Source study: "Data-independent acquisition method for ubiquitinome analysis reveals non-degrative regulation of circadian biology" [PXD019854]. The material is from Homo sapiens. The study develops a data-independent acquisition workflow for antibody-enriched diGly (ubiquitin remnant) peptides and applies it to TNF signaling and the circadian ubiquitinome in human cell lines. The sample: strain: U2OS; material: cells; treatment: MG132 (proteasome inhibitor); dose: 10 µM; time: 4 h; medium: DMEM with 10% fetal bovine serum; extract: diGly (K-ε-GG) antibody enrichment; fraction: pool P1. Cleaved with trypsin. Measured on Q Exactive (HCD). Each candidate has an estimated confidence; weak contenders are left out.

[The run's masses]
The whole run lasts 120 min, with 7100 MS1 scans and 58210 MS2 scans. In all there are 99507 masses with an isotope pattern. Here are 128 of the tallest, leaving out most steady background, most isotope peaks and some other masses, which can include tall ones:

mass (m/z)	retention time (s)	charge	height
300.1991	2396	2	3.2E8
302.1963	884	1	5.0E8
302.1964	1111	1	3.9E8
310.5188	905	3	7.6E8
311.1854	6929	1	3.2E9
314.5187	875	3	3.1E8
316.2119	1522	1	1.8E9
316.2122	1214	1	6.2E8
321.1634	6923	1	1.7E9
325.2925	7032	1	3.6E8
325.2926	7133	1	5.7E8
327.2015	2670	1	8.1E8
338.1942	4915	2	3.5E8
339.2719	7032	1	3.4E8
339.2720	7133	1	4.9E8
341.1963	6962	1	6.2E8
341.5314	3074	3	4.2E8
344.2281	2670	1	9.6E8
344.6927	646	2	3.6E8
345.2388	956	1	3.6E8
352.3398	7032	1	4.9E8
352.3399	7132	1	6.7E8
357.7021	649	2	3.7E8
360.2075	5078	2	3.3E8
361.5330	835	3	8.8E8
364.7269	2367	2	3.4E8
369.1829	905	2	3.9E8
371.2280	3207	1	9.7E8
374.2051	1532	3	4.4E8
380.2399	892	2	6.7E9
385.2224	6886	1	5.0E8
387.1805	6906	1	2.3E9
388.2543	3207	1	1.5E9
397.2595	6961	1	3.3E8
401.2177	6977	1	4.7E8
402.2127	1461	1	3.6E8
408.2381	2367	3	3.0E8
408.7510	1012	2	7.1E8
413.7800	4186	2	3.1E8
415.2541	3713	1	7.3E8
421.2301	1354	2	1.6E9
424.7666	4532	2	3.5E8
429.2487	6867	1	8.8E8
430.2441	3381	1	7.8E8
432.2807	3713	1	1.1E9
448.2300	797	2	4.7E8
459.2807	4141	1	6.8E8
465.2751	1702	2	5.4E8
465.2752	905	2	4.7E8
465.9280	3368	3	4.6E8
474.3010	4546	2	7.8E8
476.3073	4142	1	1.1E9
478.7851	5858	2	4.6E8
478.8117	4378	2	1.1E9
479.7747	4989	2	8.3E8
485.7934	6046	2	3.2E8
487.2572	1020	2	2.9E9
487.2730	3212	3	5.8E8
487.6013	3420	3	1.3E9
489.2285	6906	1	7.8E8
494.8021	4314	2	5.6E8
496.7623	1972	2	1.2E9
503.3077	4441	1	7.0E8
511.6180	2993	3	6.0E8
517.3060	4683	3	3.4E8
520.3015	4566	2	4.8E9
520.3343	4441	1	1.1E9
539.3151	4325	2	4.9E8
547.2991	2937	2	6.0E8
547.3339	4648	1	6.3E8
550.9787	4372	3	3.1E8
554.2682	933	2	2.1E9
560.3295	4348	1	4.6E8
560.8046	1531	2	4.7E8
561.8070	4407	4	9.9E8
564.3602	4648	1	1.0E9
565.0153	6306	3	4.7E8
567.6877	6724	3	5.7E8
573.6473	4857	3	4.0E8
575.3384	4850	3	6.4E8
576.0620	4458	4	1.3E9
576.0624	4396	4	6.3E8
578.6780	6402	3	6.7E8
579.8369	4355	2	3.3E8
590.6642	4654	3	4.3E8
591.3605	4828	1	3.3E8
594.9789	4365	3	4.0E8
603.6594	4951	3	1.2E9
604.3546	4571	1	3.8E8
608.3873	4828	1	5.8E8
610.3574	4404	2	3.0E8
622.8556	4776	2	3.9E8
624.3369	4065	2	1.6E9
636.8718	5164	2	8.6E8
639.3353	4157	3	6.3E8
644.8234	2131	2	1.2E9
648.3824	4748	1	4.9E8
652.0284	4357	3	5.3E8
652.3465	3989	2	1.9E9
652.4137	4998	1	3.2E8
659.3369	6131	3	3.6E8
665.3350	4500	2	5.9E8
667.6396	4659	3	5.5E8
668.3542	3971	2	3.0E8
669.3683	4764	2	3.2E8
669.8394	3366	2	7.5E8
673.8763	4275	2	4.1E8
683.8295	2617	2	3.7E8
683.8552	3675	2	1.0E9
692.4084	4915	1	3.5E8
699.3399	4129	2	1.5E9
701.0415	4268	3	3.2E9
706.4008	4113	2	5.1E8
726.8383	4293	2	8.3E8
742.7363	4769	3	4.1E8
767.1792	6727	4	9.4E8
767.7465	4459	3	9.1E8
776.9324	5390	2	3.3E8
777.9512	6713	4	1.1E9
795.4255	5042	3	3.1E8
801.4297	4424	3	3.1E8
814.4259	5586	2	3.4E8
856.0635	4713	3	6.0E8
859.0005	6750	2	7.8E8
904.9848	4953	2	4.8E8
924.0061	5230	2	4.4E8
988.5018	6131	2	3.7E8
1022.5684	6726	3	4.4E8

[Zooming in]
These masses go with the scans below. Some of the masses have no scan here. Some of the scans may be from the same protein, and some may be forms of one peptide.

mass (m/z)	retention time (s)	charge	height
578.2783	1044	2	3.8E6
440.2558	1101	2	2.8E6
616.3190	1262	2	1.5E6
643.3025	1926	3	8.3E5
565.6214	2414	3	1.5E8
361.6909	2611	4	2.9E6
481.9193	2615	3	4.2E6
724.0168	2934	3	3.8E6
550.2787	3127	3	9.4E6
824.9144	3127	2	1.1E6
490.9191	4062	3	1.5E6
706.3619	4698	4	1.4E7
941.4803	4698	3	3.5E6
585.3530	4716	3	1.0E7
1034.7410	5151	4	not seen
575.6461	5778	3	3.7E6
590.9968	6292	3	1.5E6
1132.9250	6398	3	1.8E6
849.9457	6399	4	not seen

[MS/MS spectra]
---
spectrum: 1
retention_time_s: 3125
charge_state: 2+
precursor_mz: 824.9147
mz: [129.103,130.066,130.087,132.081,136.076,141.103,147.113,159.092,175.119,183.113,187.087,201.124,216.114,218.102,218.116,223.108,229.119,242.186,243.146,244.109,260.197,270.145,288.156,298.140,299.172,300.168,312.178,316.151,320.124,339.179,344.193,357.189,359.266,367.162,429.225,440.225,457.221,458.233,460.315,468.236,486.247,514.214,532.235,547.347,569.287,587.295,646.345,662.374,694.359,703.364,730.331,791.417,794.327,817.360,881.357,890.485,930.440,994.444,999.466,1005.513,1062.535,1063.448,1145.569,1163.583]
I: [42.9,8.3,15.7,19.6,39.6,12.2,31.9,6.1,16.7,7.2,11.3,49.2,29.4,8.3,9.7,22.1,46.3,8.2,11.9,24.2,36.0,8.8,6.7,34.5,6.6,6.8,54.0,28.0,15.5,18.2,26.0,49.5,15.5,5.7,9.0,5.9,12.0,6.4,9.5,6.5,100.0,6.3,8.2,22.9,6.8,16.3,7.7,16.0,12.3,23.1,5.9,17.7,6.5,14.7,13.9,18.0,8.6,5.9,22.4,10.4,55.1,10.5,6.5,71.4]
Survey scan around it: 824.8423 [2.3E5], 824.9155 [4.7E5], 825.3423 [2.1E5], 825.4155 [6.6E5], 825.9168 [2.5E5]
Proposed sequence: GWK(gg)TGDVEDSTVLK
ID confidence: confident
Close rivals: none close
Source protein: FAS-associated factor 1 (FAF1, Q9UNN5)
Matched peaks: y(1)-H2O (129.103) | y(1)-NH3 (130.087) | y(1) (147.113) | W immonium (159.092) | internal-TV-H2O (183.113) | internal-TV (201.124) | a(2) (216.114) | internal-VE (229.119) | y(2)-H2O (242.186) | b(2) (244.109) | y(2) (260.197) | internal-STV-H2O (270.145) | internal-STV (288.156) | internal-K(gg)T (344.193) | y(3) (359.266) | internal-WK(gg) (429.225) | y(4) (460.315) | b(3)-H2O (468.236) | b(3) (486.247) | y(5) (547.347) | b(4)-H2O (569.287) | b(4) (587.295) | y(6) (662.374) | y(12)-H2O²⁺ (694.359) | y(12)²⁺ (703.364) | y(7) (791.417) | y(8) (890.485) | y(9) (1005.513) | y(10) (1062.535) | y(11)-H2O (1145.569) | y(11) (1163.583)

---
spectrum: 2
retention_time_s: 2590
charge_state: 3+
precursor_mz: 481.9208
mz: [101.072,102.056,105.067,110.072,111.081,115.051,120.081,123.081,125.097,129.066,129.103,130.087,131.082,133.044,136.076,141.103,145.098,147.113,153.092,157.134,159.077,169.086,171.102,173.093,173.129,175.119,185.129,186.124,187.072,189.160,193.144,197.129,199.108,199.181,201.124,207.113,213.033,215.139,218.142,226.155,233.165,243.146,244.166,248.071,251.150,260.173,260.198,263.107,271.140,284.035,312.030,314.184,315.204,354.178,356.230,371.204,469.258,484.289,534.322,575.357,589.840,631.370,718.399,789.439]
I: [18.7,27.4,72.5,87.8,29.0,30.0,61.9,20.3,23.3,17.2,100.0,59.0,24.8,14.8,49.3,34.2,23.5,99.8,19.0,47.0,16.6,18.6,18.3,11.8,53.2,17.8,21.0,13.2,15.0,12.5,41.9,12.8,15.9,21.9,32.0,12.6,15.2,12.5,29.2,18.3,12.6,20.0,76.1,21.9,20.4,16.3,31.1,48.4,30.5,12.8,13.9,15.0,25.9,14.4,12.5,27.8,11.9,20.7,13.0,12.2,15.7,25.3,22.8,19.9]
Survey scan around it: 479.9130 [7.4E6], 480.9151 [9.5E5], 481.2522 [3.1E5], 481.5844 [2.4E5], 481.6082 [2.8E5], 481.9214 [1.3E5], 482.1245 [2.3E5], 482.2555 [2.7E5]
Proposed sequence: SC(cam)EK(gg)IHFIAPK
ID confidence: confident
Close rivals: none close
Source protein: Proteasome subunit beta type-10 (PSMB10, P40306)
Matched peaks: E immonium (102.056) | H immonium (110.072) | F immonium (120.081) | y(1)-H2O (129.103) | y(1)-NH3 (130.087) | C(cam) immonium (133.044) | y(1) (147.113) | y(2)-H2O (226.155) | y(2) (244.166) | b(2) (248.071) | y(3) (315.204) | internal-HFIA (469.258) | y(8)²⁺ (534.322) | y(5) (575.357) | y(9)-H2O²⁺ (589.840)

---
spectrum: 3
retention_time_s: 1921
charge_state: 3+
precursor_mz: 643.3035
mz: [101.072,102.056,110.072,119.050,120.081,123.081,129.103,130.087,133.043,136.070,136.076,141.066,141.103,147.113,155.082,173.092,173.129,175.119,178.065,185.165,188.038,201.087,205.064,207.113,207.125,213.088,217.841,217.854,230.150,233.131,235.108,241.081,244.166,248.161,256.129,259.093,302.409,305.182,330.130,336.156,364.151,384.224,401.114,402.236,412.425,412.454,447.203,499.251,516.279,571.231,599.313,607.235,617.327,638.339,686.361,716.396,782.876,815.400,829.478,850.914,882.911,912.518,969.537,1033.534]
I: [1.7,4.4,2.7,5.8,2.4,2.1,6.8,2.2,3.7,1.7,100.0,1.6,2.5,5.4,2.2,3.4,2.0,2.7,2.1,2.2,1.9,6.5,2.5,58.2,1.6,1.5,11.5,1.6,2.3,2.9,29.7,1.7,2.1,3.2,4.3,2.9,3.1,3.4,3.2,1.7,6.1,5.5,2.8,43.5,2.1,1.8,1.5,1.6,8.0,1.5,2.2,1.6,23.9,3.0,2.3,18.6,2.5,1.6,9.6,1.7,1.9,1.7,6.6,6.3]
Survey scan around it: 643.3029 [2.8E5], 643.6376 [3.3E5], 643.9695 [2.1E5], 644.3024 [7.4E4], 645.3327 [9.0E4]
Proposed sequence: YAEEC(cam)K(gg)GM(ox)IVTNPGTK
ID confidence: confident
Close rivals: none close
Source protein: Ribonuclease 3 (DROSHA, Q9NRR4)
Matched peaks: E immonium (102.056) | y(1)-H2O (129.103) | y(1)-NH3 (130.087) | C(cam) immonium (133.043) | Y immonium (136.076) | y(1) (147.113) | internal-PG (155.082) | internal-AE-CO (173.092) | internal-AE (201.087) | internal-GM(ox) (205.064) | a(2) (207.113) | y(2)-H2O (230.150) | b(2) (235.108) | internal-EE-H2O (241.081) | y(2) (248.161) | internal-PGT (256.129) | internal-EE (259.093) | y(3) (305.182) | internal-AEE (330.130) | a(3) (336.156) | b(3) (364.151) | y(4)-H2O (384.224) | y(4) (402.236) | internal-K(gg)GM(ox) (447.203) | y(5)-NH3 (499.251) | y(5) (516.279) | y(6)-H2O (599.313) | internal-C(cam)K(gg)GM(ox) (607.235) | y(6) (617.327) | y(11)²⁺ (638.339) | y(7) (716.396) | y(13)²⁺ (782.876) | y(8) (829.478) | y(15)-CH4SO²⁺ (850.914) | y(15)²⁺ (882.911) | y(9)-CH4SO (912.518) | y(10)-CH4SO (969.537) | y(10) (1033.534)

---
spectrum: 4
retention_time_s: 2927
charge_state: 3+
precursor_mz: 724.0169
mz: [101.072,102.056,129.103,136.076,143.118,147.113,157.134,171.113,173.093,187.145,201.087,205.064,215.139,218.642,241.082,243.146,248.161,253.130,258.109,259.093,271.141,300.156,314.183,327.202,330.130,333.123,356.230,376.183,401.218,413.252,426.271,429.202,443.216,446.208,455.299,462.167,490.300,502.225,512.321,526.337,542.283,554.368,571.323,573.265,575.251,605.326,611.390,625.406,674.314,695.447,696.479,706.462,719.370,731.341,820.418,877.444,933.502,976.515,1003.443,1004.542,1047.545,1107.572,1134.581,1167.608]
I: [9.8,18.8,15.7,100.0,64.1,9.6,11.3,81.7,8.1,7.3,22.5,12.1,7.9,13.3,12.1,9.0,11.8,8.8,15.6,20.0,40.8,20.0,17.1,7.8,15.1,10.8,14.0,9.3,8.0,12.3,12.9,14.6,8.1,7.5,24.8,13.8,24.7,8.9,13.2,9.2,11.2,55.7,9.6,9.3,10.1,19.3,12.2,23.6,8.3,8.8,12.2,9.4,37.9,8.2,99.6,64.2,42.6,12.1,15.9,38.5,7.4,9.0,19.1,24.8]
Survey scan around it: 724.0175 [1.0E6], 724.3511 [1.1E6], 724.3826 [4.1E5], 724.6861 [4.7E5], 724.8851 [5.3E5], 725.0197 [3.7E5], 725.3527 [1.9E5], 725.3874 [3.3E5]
Proposed sequence: VAEELGM(ox)QEYAITNDK(gg)TK
ID confidence: confident
Close rivals: none close
Source protein: Ribonuclease 3 (DROSHA, Q9NRR4)
Matched peaks: Q immonium (101.072) | E immonium (102.056) | y(1)-H2O (129.103) | Y immonium (136.076) | a(2) (143.118) | y(1) (147.113) | b(2) (171.113) | internal-AE-CO (173.093) | internal-IT-CO (187.145) | internal-AE (201.087) | internal-GM(ox) (205.064) | internal-IT (215.139) | internal-EE-H2O (241.082) | y(2) (248.161) | internal-QE (258.109) | internal-EE (259.093) | b(3) (300.156) | internal-AEE (330.130) | internal-GM(ox)Q (333.123) | b(4) (429.202) | internal-AEEL (443.216) | internal-LGM(ox)Q (446.208) | internal-GM(ox)QE (462.167) | y(3) (490.300) | b(5) (542.283) | internal-TNDK(gg) (573.265) | y(4) (605.326) | y(5) (719.370) | y(6) (820.418) | y(7) (933.502) | b(9) (1003.443) | y(8) (1004.542) | y(9) (1167.608)

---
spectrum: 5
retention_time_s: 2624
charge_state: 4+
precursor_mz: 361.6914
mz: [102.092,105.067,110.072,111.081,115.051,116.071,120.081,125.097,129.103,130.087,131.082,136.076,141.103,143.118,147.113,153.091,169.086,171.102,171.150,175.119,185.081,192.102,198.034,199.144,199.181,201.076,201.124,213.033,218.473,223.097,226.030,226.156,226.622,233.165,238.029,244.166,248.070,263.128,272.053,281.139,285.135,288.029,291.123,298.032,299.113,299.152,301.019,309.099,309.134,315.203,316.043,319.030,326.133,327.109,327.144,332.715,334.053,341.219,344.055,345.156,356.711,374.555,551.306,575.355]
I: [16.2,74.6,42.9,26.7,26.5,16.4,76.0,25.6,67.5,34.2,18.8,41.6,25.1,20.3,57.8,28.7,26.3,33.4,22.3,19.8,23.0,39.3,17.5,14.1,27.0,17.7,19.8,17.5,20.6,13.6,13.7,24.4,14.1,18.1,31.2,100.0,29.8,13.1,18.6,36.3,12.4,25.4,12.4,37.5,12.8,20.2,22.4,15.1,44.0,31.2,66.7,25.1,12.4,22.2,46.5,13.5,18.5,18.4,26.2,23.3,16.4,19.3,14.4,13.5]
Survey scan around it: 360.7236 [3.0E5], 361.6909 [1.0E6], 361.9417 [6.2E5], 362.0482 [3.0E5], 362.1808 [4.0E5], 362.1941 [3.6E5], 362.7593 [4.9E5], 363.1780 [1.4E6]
The same neutral mass as scan 2, in a different charge state. The peaks in common include that scan's b(2), y(1), y(2), y(3) and y(5).
Proposed sequence: SC(cam)EK(gg)IHFIAPK
ID confidence: confident
Close rivals: none close
Source protein: Proteasome subunit beta type-10 (PSMB10, P40306)
Matched peaks: H immonium (110.072) | F immonium (120.081) | y(1)-H2O (129.103) | y(1)-NH3 (130.087) | y(1) (147.113) | y(2)-H2O (226.156) | y(2) (244.166) | b(2) (248.070) | y(3) (315.203) | y(6)²⁺ (356.711) | y(5) (575.355)

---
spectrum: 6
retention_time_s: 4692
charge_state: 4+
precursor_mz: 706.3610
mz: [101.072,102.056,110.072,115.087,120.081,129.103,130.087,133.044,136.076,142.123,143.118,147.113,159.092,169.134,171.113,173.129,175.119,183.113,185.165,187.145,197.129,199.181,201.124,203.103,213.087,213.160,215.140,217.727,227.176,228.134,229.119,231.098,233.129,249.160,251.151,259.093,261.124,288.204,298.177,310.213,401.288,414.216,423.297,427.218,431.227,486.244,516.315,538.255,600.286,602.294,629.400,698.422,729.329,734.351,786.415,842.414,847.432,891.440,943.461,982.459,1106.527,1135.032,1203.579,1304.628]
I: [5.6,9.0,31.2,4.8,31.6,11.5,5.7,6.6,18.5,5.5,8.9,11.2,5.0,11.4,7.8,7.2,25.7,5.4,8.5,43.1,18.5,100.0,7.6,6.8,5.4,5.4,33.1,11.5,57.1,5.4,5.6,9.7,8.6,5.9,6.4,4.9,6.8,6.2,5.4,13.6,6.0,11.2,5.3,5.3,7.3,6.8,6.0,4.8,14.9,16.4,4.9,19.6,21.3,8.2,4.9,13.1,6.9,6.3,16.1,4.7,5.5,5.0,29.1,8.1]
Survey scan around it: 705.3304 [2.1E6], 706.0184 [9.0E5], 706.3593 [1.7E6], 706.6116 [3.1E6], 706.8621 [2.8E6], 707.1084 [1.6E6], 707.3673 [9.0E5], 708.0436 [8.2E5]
Proposed sequence: LLLTLTEEEFSK(gg)TPYTIENSSHR
ID confidence: confident
Close rivals: none close
Source protein: Bifunctional apoptosis regulator (BFAR, Q9NZS9)
Matched peaks: E immonium (102.056) | H immonium (110.072) | F immonium (120.081) | Y immonium (136.076) | y(1) (175.119) | internal-LT-CO (187.145) | internal-LT-H2O (197.129) | a(2) (199.181) | internal-TE-CO (203.103) | internal-TE-H2O (213.087) | internal-LT (215.140) | b(2) (227.176) | internal-TE (231.098) | internal-PY-CO (233.129) | internal-EE (259.093) | internal-PY (261.124) | b(4)-H2O (423.297) | internal-SK(gg)T (431.227) | y(4) (486.244) | y(5) (600.286) | y(10)²⁺ (602.294) | y(6) (729.329) | y(7) (842.414) | y(8) (943.461) | y(9) (1106.527) | y(18)²⁺ (1135.032) | y(10) (1203.579) | y(11) (1304.628)

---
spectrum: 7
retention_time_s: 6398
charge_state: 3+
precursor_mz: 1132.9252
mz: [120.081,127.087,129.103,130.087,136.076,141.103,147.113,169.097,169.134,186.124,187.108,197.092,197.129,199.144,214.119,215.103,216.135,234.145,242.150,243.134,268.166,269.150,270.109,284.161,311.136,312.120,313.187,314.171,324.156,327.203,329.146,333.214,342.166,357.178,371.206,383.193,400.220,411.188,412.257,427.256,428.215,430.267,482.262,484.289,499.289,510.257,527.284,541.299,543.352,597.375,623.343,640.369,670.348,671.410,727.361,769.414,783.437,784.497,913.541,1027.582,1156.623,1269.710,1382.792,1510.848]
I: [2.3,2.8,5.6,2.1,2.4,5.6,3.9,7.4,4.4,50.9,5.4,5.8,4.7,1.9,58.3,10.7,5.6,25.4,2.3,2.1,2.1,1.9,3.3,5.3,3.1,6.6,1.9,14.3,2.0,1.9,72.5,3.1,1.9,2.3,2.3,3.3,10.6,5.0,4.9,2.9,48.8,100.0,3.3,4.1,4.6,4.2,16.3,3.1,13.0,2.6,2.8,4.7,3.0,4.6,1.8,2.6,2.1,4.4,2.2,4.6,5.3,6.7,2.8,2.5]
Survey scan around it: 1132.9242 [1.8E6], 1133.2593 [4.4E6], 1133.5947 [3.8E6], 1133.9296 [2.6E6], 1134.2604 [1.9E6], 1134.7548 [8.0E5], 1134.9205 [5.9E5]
Proposed sequence: NVDVVLEDTC(cam)TVGEIK(gg)QILENELQIPVSK
ID confidence: confident
Close rivals: none close
Source protein: FAS-associated factor 1 (FAF1, Q9UNN5)
Matched peaks: y(1)-H2O (129.103) | y(1)-NH3 (130.087) | y(1) (147.113) | internal-VS-H2O (169.097) | internal-PV-CO (169.134) | a(2) (186.124) | internal-VS (187.108) | b(2)-NH3 (197.092) | internal-PV (197.129) | internal-VV (199.144) | b(2) (214.119) | internal-VD (215.103) | y(2)-H2O (216.135) | y(2) (234.145) | internal-QI (242.150) | internal-LE (243.134) | internal-PVS (284.161) | b(3)-H2O (311.136) | b(3)-NH3 (312.120) | internal-VDV (314.171) | y(6)-H2O²⁺ (327.203) | b(3) (329.146) | y(3) (333.214) | internal-LEN (357.178) | internal-K(gg)Q (371.206) | a(4) (400.220) | b(4)-NH3 (411.188) | y(4)-H2O (412.257) | internal-DVVL (427.256) | b(4) (428.215) | y(4) (430.267) | internal-IK(gg)Q (484.289) | a(5) (499.289) | b(5)-NH3 (510.257) | b(5) (527.284) | y(5) (543.352) | internal-IK(gg)QI (597.375) | b(6)-NH3 (623.343) | b(6) (640.369) | y(6) (671.410) | b(7) (769.414) | y(7) (784.497) | y(8) (913.541) | y(9) (1027.582) | y(10) (1156.623) | y(11) (1269.710) | y(12) (1382.792) | y(13) (1510.848)

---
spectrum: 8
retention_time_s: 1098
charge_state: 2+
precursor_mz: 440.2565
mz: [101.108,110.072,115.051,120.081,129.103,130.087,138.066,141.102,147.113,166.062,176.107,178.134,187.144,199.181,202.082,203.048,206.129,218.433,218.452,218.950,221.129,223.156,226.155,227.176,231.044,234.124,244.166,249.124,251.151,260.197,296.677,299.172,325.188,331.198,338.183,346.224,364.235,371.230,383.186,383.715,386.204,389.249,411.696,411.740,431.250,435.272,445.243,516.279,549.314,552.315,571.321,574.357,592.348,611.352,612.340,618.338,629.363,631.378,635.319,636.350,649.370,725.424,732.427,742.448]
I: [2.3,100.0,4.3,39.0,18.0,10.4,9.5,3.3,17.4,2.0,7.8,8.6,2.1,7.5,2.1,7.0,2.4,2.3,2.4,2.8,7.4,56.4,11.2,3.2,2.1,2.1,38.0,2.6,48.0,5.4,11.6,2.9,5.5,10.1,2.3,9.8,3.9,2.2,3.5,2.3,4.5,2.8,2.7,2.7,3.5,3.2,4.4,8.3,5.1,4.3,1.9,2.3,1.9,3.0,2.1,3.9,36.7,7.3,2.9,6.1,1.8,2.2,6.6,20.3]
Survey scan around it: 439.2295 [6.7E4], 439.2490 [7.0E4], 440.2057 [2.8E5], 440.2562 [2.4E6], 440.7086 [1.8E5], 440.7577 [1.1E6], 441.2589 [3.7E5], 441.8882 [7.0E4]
Proposed sequence: HLLANSPK
ID confidence: confident
Close rivals: none close
Source protein: Ribonuclease 3 (DROSHA, Q9NRR4)
Matched peaks: K immonium (101.108) | H immonium (110.072) | y(1)-H2O (129.103) | y(1)-NH3 (130.087) | y(1) (147.113) | internal-LL-CO (199.181) | internal-NS (202.082) | a(2) (223.156) | y(2)-H2O (226.155) | internal-LL (227.176) | y(2) (244.166) | b(2) (251.151) | internal-LAN (299.172) | y(3) (331.198) | b(3)-H2O (346.224) | b(3) (364.235) | internal-LANS (386.204) | precursor-H2O²⁺ (431.250) | b(4) (435.272) | y(4) (445.243) | y(5) (516.279) | b(5) (549.314) | y(6)-H2O (611.352) | y(6)-NH3 (612.340) | b(6)-H2O (618.338) | y(6) (629.363) | b(6) (636.350) | y(7)-NH3 (725.424) | y(7) (742.448)

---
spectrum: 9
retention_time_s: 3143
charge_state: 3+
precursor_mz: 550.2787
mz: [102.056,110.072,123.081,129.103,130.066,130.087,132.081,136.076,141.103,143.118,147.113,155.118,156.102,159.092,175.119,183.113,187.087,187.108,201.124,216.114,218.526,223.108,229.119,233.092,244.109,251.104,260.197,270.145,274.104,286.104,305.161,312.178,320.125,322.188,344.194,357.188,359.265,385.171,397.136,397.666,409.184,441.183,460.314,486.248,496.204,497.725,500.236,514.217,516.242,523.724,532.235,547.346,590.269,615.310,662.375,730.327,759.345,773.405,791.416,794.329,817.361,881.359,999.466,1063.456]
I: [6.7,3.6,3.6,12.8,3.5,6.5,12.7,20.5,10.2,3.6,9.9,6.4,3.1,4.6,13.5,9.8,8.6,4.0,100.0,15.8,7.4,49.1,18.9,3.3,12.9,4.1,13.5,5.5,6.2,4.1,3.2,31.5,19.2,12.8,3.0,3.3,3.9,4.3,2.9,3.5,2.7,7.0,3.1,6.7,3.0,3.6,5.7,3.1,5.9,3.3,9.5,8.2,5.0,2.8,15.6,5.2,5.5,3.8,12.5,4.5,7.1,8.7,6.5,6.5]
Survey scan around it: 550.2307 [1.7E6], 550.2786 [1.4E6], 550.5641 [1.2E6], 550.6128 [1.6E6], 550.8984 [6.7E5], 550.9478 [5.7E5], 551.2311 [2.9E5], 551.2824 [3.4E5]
Same neutral mass as scan 1, at another charge and at about the same time. The peaks in common include scan 1's b(3), y(1), y(2), y(3), y(4), y(5), y(6) and y(7).
Proposed sequence: GWK(gg)TGDVEDSTVLK
ID confidence: confident
Close rivals: none close
Source protein: FAS-associated factor 1 (FAF1, Q9UNN5)
Matched peaks: E immonium (102.056) | y(1)-H2O (129.103) | y(1)-NH3 (130.087) | y(1) (147.113) | W immonium (159.092) | a(2) (216.114) | b(2) (244.109) | y(2) (260.197) | y(3) (359.265) | y(4) (460.314) | b(3) (486.248) | y(5) (547.346) | y(6) (662.375) | b(6) (759.345) | y(7)-H2O (773.405) | y(7) (791.416)

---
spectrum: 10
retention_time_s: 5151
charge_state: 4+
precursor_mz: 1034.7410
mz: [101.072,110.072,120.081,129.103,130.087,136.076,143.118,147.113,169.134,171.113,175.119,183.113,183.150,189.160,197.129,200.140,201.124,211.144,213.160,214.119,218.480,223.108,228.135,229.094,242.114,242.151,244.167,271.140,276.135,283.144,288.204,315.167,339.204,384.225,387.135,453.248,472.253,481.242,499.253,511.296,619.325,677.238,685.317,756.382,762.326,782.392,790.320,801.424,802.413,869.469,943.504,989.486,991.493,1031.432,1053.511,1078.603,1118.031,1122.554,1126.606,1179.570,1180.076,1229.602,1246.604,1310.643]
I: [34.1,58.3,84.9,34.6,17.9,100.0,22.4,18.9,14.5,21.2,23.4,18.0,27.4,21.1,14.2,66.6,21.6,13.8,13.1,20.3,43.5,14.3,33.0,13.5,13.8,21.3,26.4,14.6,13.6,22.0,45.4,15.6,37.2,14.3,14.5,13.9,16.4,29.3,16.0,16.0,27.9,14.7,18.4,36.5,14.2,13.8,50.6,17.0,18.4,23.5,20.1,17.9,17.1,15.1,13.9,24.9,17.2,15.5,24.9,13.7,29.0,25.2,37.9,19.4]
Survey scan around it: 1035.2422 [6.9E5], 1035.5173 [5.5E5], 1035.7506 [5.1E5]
Proposed sequence: not identified

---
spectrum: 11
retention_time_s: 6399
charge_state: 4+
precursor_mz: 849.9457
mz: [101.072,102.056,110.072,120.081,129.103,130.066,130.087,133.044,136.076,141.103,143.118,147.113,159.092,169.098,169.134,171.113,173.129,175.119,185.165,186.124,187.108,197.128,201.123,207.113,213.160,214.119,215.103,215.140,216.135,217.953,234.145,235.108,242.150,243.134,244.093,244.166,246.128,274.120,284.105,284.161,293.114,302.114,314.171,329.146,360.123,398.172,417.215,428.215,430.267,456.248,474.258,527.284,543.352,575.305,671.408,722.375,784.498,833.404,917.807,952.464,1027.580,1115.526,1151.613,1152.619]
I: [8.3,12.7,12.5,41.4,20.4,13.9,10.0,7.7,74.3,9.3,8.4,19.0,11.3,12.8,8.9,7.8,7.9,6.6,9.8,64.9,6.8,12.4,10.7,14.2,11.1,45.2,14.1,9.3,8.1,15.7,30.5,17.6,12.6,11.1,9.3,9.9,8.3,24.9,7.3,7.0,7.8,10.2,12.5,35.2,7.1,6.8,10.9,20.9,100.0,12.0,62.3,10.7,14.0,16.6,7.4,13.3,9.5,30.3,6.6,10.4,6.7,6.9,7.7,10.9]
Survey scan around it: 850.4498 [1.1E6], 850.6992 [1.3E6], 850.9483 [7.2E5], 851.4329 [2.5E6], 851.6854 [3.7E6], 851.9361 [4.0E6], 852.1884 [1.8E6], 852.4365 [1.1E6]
The same neutral mass as scan 7, in a different charge state and at about the same time. The peaks in common include that scan's b(5), y(1), y(2), y(4), y(5), y(6), y(7) and y(9).
Proposed sequence: NVDVVLEDTC(cam)TVGEIK(gg)QILENELQIPVSK
ID confidence: fairly confident
Close rivals: none close
Source protein: FAS-associated factor 1 (FAF1, Q9UNN5)
Matched peaks: Q immonium (101.072) | E immonium (102.056) | y(1)-H2O (129.103) | y(1)-NH3 (130.087) | C(cam) immonium (133.044) | y(1) (147.113) | a(2) (186.124) | b(2) (214.119) | y(2)-H2O (216.135) | y(2) (234.145) | internal-PVS (284.161) | internal-VDV (314.171) | b(3) (329.146) | b(4) (428.215) | y(4) (430.267) | b(5) (527.284) | y(5) (543.352) | y(6) (671.408) | y(7) (784.498) | y(9) (1027.580)

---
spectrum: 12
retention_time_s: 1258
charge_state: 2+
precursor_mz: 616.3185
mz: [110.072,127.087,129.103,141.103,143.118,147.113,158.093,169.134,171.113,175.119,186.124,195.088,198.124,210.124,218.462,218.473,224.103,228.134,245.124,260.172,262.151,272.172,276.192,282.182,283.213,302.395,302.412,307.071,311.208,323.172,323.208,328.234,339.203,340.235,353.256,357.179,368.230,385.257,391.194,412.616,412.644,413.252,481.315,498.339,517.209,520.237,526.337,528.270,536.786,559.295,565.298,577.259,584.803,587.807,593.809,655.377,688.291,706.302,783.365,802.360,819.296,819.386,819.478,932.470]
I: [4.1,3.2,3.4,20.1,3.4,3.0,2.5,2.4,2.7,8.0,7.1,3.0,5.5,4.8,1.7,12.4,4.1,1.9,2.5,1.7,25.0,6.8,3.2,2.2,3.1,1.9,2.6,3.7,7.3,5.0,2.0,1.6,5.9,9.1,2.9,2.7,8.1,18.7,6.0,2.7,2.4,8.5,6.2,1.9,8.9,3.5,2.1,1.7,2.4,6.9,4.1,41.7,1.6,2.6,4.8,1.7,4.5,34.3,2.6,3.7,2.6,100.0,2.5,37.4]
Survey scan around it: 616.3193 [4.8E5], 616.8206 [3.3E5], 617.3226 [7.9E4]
Proposed sequence: none found

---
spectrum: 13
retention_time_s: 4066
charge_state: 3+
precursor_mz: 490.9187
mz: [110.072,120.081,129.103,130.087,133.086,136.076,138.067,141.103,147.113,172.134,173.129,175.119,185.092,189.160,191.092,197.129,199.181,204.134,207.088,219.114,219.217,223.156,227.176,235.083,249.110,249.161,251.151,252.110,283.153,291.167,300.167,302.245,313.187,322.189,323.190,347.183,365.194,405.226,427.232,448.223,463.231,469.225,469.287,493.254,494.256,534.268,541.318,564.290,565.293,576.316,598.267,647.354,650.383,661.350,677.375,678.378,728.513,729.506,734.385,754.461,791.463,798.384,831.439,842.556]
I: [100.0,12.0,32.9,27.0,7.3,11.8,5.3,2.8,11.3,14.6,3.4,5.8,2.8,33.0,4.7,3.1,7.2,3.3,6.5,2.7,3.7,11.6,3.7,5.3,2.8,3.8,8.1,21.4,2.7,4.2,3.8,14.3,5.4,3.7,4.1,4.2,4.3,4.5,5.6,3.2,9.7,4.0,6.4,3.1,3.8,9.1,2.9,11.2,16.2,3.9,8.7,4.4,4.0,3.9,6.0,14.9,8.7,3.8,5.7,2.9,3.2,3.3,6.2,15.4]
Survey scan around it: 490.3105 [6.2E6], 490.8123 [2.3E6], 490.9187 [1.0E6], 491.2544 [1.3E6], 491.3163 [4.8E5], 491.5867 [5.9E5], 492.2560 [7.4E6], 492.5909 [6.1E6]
Proposed sequence: GK(gg)YLPSLEM(ox)FR
ID confidence: fairly confident
Close rivals: none close
Source protein: Zinc finger and SCAN domain-containing protein 21 (ZSCAN21, Q9Y5A6)
Matched peaks: F immonium (120.081) | Y immonium (136.076) | y(1) (175.119) | b(2) (300.167) | y(2) (322.189) | y(3)-CH4SO (405.226) | y(7)²⁺ (448.223) | b(3) (463.231) | y(3) (469.225) | b(8)-NH3²⁺ (493.254) | y(4)-CH4SO (534.268) | b(4) (576.316) | y(4) (598.267) | y(5)-CH4SO (647.354) | y(6)-CH4SO (734.385) | y(6) (798.384) | y(7)-CH4SO (831.439)

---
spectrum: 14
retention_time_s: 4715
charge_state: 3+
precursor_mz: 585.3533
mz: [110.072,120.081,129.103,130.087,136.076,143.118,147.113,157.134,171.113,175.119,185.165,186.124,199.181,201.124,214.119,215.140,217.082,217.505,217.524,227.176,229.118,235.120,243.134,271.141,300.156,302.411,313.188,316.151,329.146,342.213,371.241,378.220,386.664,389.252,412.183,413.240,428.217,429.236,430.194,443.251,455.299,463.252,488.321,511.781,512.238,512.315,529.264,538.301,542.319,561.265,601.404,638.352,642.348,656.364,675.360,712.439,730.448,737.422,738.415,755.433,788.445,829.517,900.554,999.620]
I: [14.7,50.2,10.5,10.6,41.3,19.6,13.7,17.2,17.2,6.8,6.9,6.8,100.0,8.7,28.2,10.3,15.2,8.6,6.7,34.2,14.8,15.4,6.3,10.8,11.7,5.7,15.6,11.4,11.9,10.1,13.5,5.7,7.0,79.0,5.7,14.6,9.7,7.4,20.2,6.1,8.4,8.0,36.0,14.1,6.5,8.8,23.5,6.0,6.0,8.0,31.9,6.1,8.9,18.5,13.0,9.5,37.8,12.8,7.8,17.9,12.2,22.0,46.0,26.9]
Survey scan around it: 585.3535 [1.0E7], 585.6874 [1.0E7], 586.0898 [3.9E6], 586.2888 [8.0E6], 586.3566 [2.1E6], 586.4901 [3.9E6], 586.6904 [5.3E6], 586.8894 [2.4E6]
Proposed sequence: ILTDVNVVAVELVK(gg)K
ID confidence: confident
Close rivals: none close
Source protein: Serine/threonine-protein kinase ATR (ATR, Q13535)
Matched peaks: y(1)-H2O (129.103) | y(1)-NH3 (130.087) | internal-VA-CO (143.118) | y(1) (147.113) | internal-VA (171.113) | internal-VN-CO (186.124) | a(2) (199.181) | internal-VE-CO (201.124) | internal-VN (214.119) | internal-LT (215.140) | internal-TD (217.082) | b(2) (227.176) | internal-VE (229.118) | internal-EL (243.134) | internal-AVE (300.156) | internal-VNV (313.188) | internal-TDV (316.151) | internal-DVN (329.146) | internal-VK(gg) (342.213) | y(2)-H2O (371.241) | y(2) (389.252) | internal-AVEL (413.240) | internal-DVNV (428.217) | internal-LTDV (429.236) | internal-TDVN (430.194) | b(4) (443.251) | internal-LVK(gg) (455.299) | y(3) (488.321) | b(5) (542.319) | y(4) (601.404) | b(6)-H2O (638.352) | b(6) (656.364) | y(5)-H2O (712.439) | y(5) (730.448) | b(7)-H2O (737.422) | b(7) (755.433) | y(6) (829.517) | y(7) (900.554) | y(8) (999.620)

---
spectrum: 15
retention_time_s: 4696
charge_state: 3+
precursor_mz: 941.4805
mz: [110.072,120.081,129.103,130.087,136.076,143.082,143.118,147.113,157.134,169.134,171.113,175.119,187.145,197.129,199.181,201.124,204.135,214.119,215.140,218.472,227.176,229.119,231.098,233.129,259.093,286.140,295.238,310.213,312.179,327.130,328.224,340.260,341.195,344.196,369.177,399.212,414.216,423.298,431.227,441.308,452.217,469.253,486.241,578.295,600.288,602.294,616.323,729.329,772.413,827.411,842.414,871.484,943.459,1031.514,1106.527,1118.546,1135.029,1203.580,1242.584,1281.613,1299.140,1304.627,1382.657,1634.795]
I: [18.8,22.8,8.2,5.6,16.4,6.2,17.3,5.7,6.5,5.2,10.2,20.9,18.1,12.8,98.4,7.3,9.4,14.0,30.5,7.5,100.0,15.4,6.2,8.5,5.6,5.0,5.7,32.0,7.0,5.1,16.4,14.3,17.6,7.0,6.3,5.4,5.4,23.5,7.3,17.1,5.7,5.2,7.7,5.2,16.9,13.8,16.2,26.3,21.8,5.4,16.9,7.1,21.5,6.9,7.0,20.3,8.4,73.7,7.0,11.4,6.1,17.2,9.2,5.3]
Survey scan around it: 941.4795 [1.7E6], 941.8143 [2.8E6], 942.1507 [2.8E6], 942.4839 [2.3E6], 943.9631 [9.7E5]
Same neutral mass as scan 6, at another charge and at about the same time. Recurring here: that scan's y(6), y(7), y(8), y(9), y(10), y(10)²⁺, y(11) and y(18)²⁺.
Proposed sequence: LLLTLTEEEFSK(gg)TPYTIENSSHR
ID confidence: confident
Close rivals: none close
Source protein: Bifunctional apoptosis regulator (BFAR, Q9NZS9)
Matched peaks: H immonium (110.072) | F immonium (120.081) | Y immonium (136.076) | y(1) (175.119) | internal-LT-CO (187.145) | internal-LT-H2O (197.129) | a(2) (199.181) | internal-LT (215.140) | b(2) (227.176) | internal-TE (231.098) | internal-EE (259.093) | internal-LLT-H2O (310.213) | y(2) (312.179) | internal-LLT (328.224) | b(3) (340.260) | internal-K(gg)T (344.196) | y(3) (399.212) | b(4)-H2O (423.298) | internal-SK(gg)T (431.227) | b(4) (441.308) | y(4) (486.241) | internal-FSK(gg)T (578.295) | y(5) (600.288) | y(10)²⁺ (602.294) | y(6) (729.329) | y(7) (842.414) | y(8) (943.459) | y(9) (1106.527) | y(18)²⁺ (1135.029) | y(10) (1203.580) | y(11) (1304.627)

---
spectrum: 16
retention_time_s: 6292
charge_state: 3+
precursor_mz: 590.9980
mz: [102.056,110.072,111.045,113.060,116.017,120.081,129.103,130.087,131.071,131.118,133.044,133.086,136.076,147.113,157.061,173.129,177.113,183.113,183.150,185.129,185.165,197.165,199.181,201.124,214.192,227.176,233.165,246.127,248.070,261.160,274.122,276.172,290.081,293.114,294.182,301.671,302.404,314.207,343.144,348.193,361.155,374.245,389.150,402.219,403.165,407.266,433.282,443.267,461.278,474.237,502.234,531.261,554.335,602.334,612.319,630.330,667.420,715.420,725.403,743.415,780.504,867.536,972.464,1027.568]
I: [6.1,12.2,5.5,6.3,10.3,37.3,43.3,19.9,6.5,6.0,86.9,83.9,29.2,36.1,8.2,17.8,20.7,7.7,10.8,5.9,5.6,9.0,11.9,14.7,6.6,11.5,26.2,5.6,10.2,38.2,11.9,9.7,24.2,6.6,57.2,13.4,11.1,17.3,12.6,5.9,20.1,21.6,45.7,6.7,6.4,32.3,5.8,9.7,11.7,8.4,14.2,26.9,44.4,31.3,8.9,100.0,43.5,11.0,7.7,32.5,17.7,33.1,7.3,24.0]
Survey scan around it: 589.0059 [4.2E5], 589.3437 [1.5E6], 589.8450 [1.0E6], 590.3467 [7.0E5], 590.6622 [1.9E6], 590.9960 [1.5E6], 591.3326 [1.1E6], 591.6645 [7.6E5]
Proposed sequence: KIC(cam)EVIC(cam)SLLFLFK picked at isotope +1
ID confidence: confident
Close rivals: none close
Source protein: Serine/threonine-protein kinase ATR (ATR, Q13535)
Matched peaks: E immonium (102.056) | F immonium (120.081) | y(1)-H2O (129.103) | y(1)-NH3 (130.087) | C(cam) immonium (133.044) | y(1) (147.113) | internal-SL-CO (173.129) | internal-SL-H2O (183.113) | internal-LL-CO (199.181) | internal-SL (201.124) | a(2) (214.192) | internal-LL (227.176) | internal-LF-CO (233.165) | internal-IC(cam)-CO (246.127) | internal-C(cam)S (248.070) | internal-LF (261.160) | internal-IC(cam) (274.122) | y(2)-H2O (276.172) | internal-C(cam)E (290.081) | y(2) (294.182) | internal-SLL (314.207) | internal-IC(cam)S-H2O (343.144) | internal-IC(cam)S (361.155) | internal-LLF (374.245) | internal-C(cam)EV (389.150) | b(3) (402.219) | internal-IC(cam)E (403.165) | y(3) (407.266) | internal-SLLF (461.278) | internal-IC(cam)SL (474.237) | internal-IC(cam)EV (502.234) | b(4) (531.261) | y(4) (554.335) | a(5) (602.334) | b(5)-H2O (612.319) | b(5) (630.330) | y(5) (667.420) | a(6) (715.420) | b(6)-H2O (725.403) | b(6) (743.415) | y(6) (780.504) | y(7) (867.536) | b(8)-H2O (972.464) | y(8) (1027.568)

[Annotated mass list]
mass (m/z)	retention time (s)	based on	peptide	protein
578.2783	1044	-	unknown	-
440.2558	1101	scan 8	HLLANSPK	DROSHA
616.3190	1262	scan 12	unknown	-
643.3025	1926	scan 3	YAEEC(cam)K(gg)GM(ox)IVTNPGTK	DROSHA
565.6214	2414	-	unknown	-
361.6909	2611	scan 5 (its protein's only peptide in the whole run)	SC(cam)EK(gg)IHFIAPK	PSMB10 (rests on one peptide)
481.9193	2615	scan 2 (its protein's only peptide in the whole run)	SC(cam)EK(gg)IHFIAPK	PSMB10 (rests on one peptide)
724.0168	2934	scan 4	VAEELGM(ox)QEYAITNDK(gg)TK	DROSHA
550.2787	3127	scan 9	GWK(gg)TGDVEDSTVLK	FAF1
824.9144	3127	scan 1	GWK(gg)TGDVEDSTVLK	FAF1
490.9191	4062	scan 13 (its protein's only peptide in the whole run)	GK(gg)YLPSLEM(ox)FR	ZSCAN21 (rests on one peptide)
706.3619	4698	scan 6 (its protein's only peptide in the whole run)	LLLTLTEEEFSK(gg)TPYTIENSSHR	BFAR (rests on one peptide)
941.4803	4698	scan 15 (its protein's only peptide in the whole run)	LLLTLTEEEFSK(gg)TPYTIENSSHR	BFAR (rests on one peptide)
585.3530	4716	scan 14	ILTDVNVVAVELVK(gg)K	ATR
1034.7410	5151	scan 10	unknown	-
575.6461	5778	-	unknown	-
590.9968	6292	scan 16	KIC(cam)EVIC(cam)SLLFLFK picked at isotope +1	ATR
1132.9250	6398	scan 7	NVDVVLEDTC(cam)TVGEIK(gg)QILENELQIPVSK	FAF1
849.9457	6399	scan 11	NVDVVLEDTC(cam)TVGEIK(gg)QILENELQIPVSK	FAF1

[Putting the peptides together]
- Scans 1, 7, 9 and 11: 2 peptides of FAS-associated factor 1 (FAF1, Q9UNN5). These scans cover residues 111-139 and 144-157 of its 650 residues.
- Scans 3, 4 and 8: 3 peptides of Ribonuclease 3 (DROSHA, Q9NRR4). These scans cover residues 733-748, 802-809 and 1190-1207 of its 1374 residues.
- Scans 14 and 16: 2 peptides of Serine/threonine-protein kinase ATR (ATR, Q13535). These scans cover residues 44-58 and 122-135 of its 2644 residues.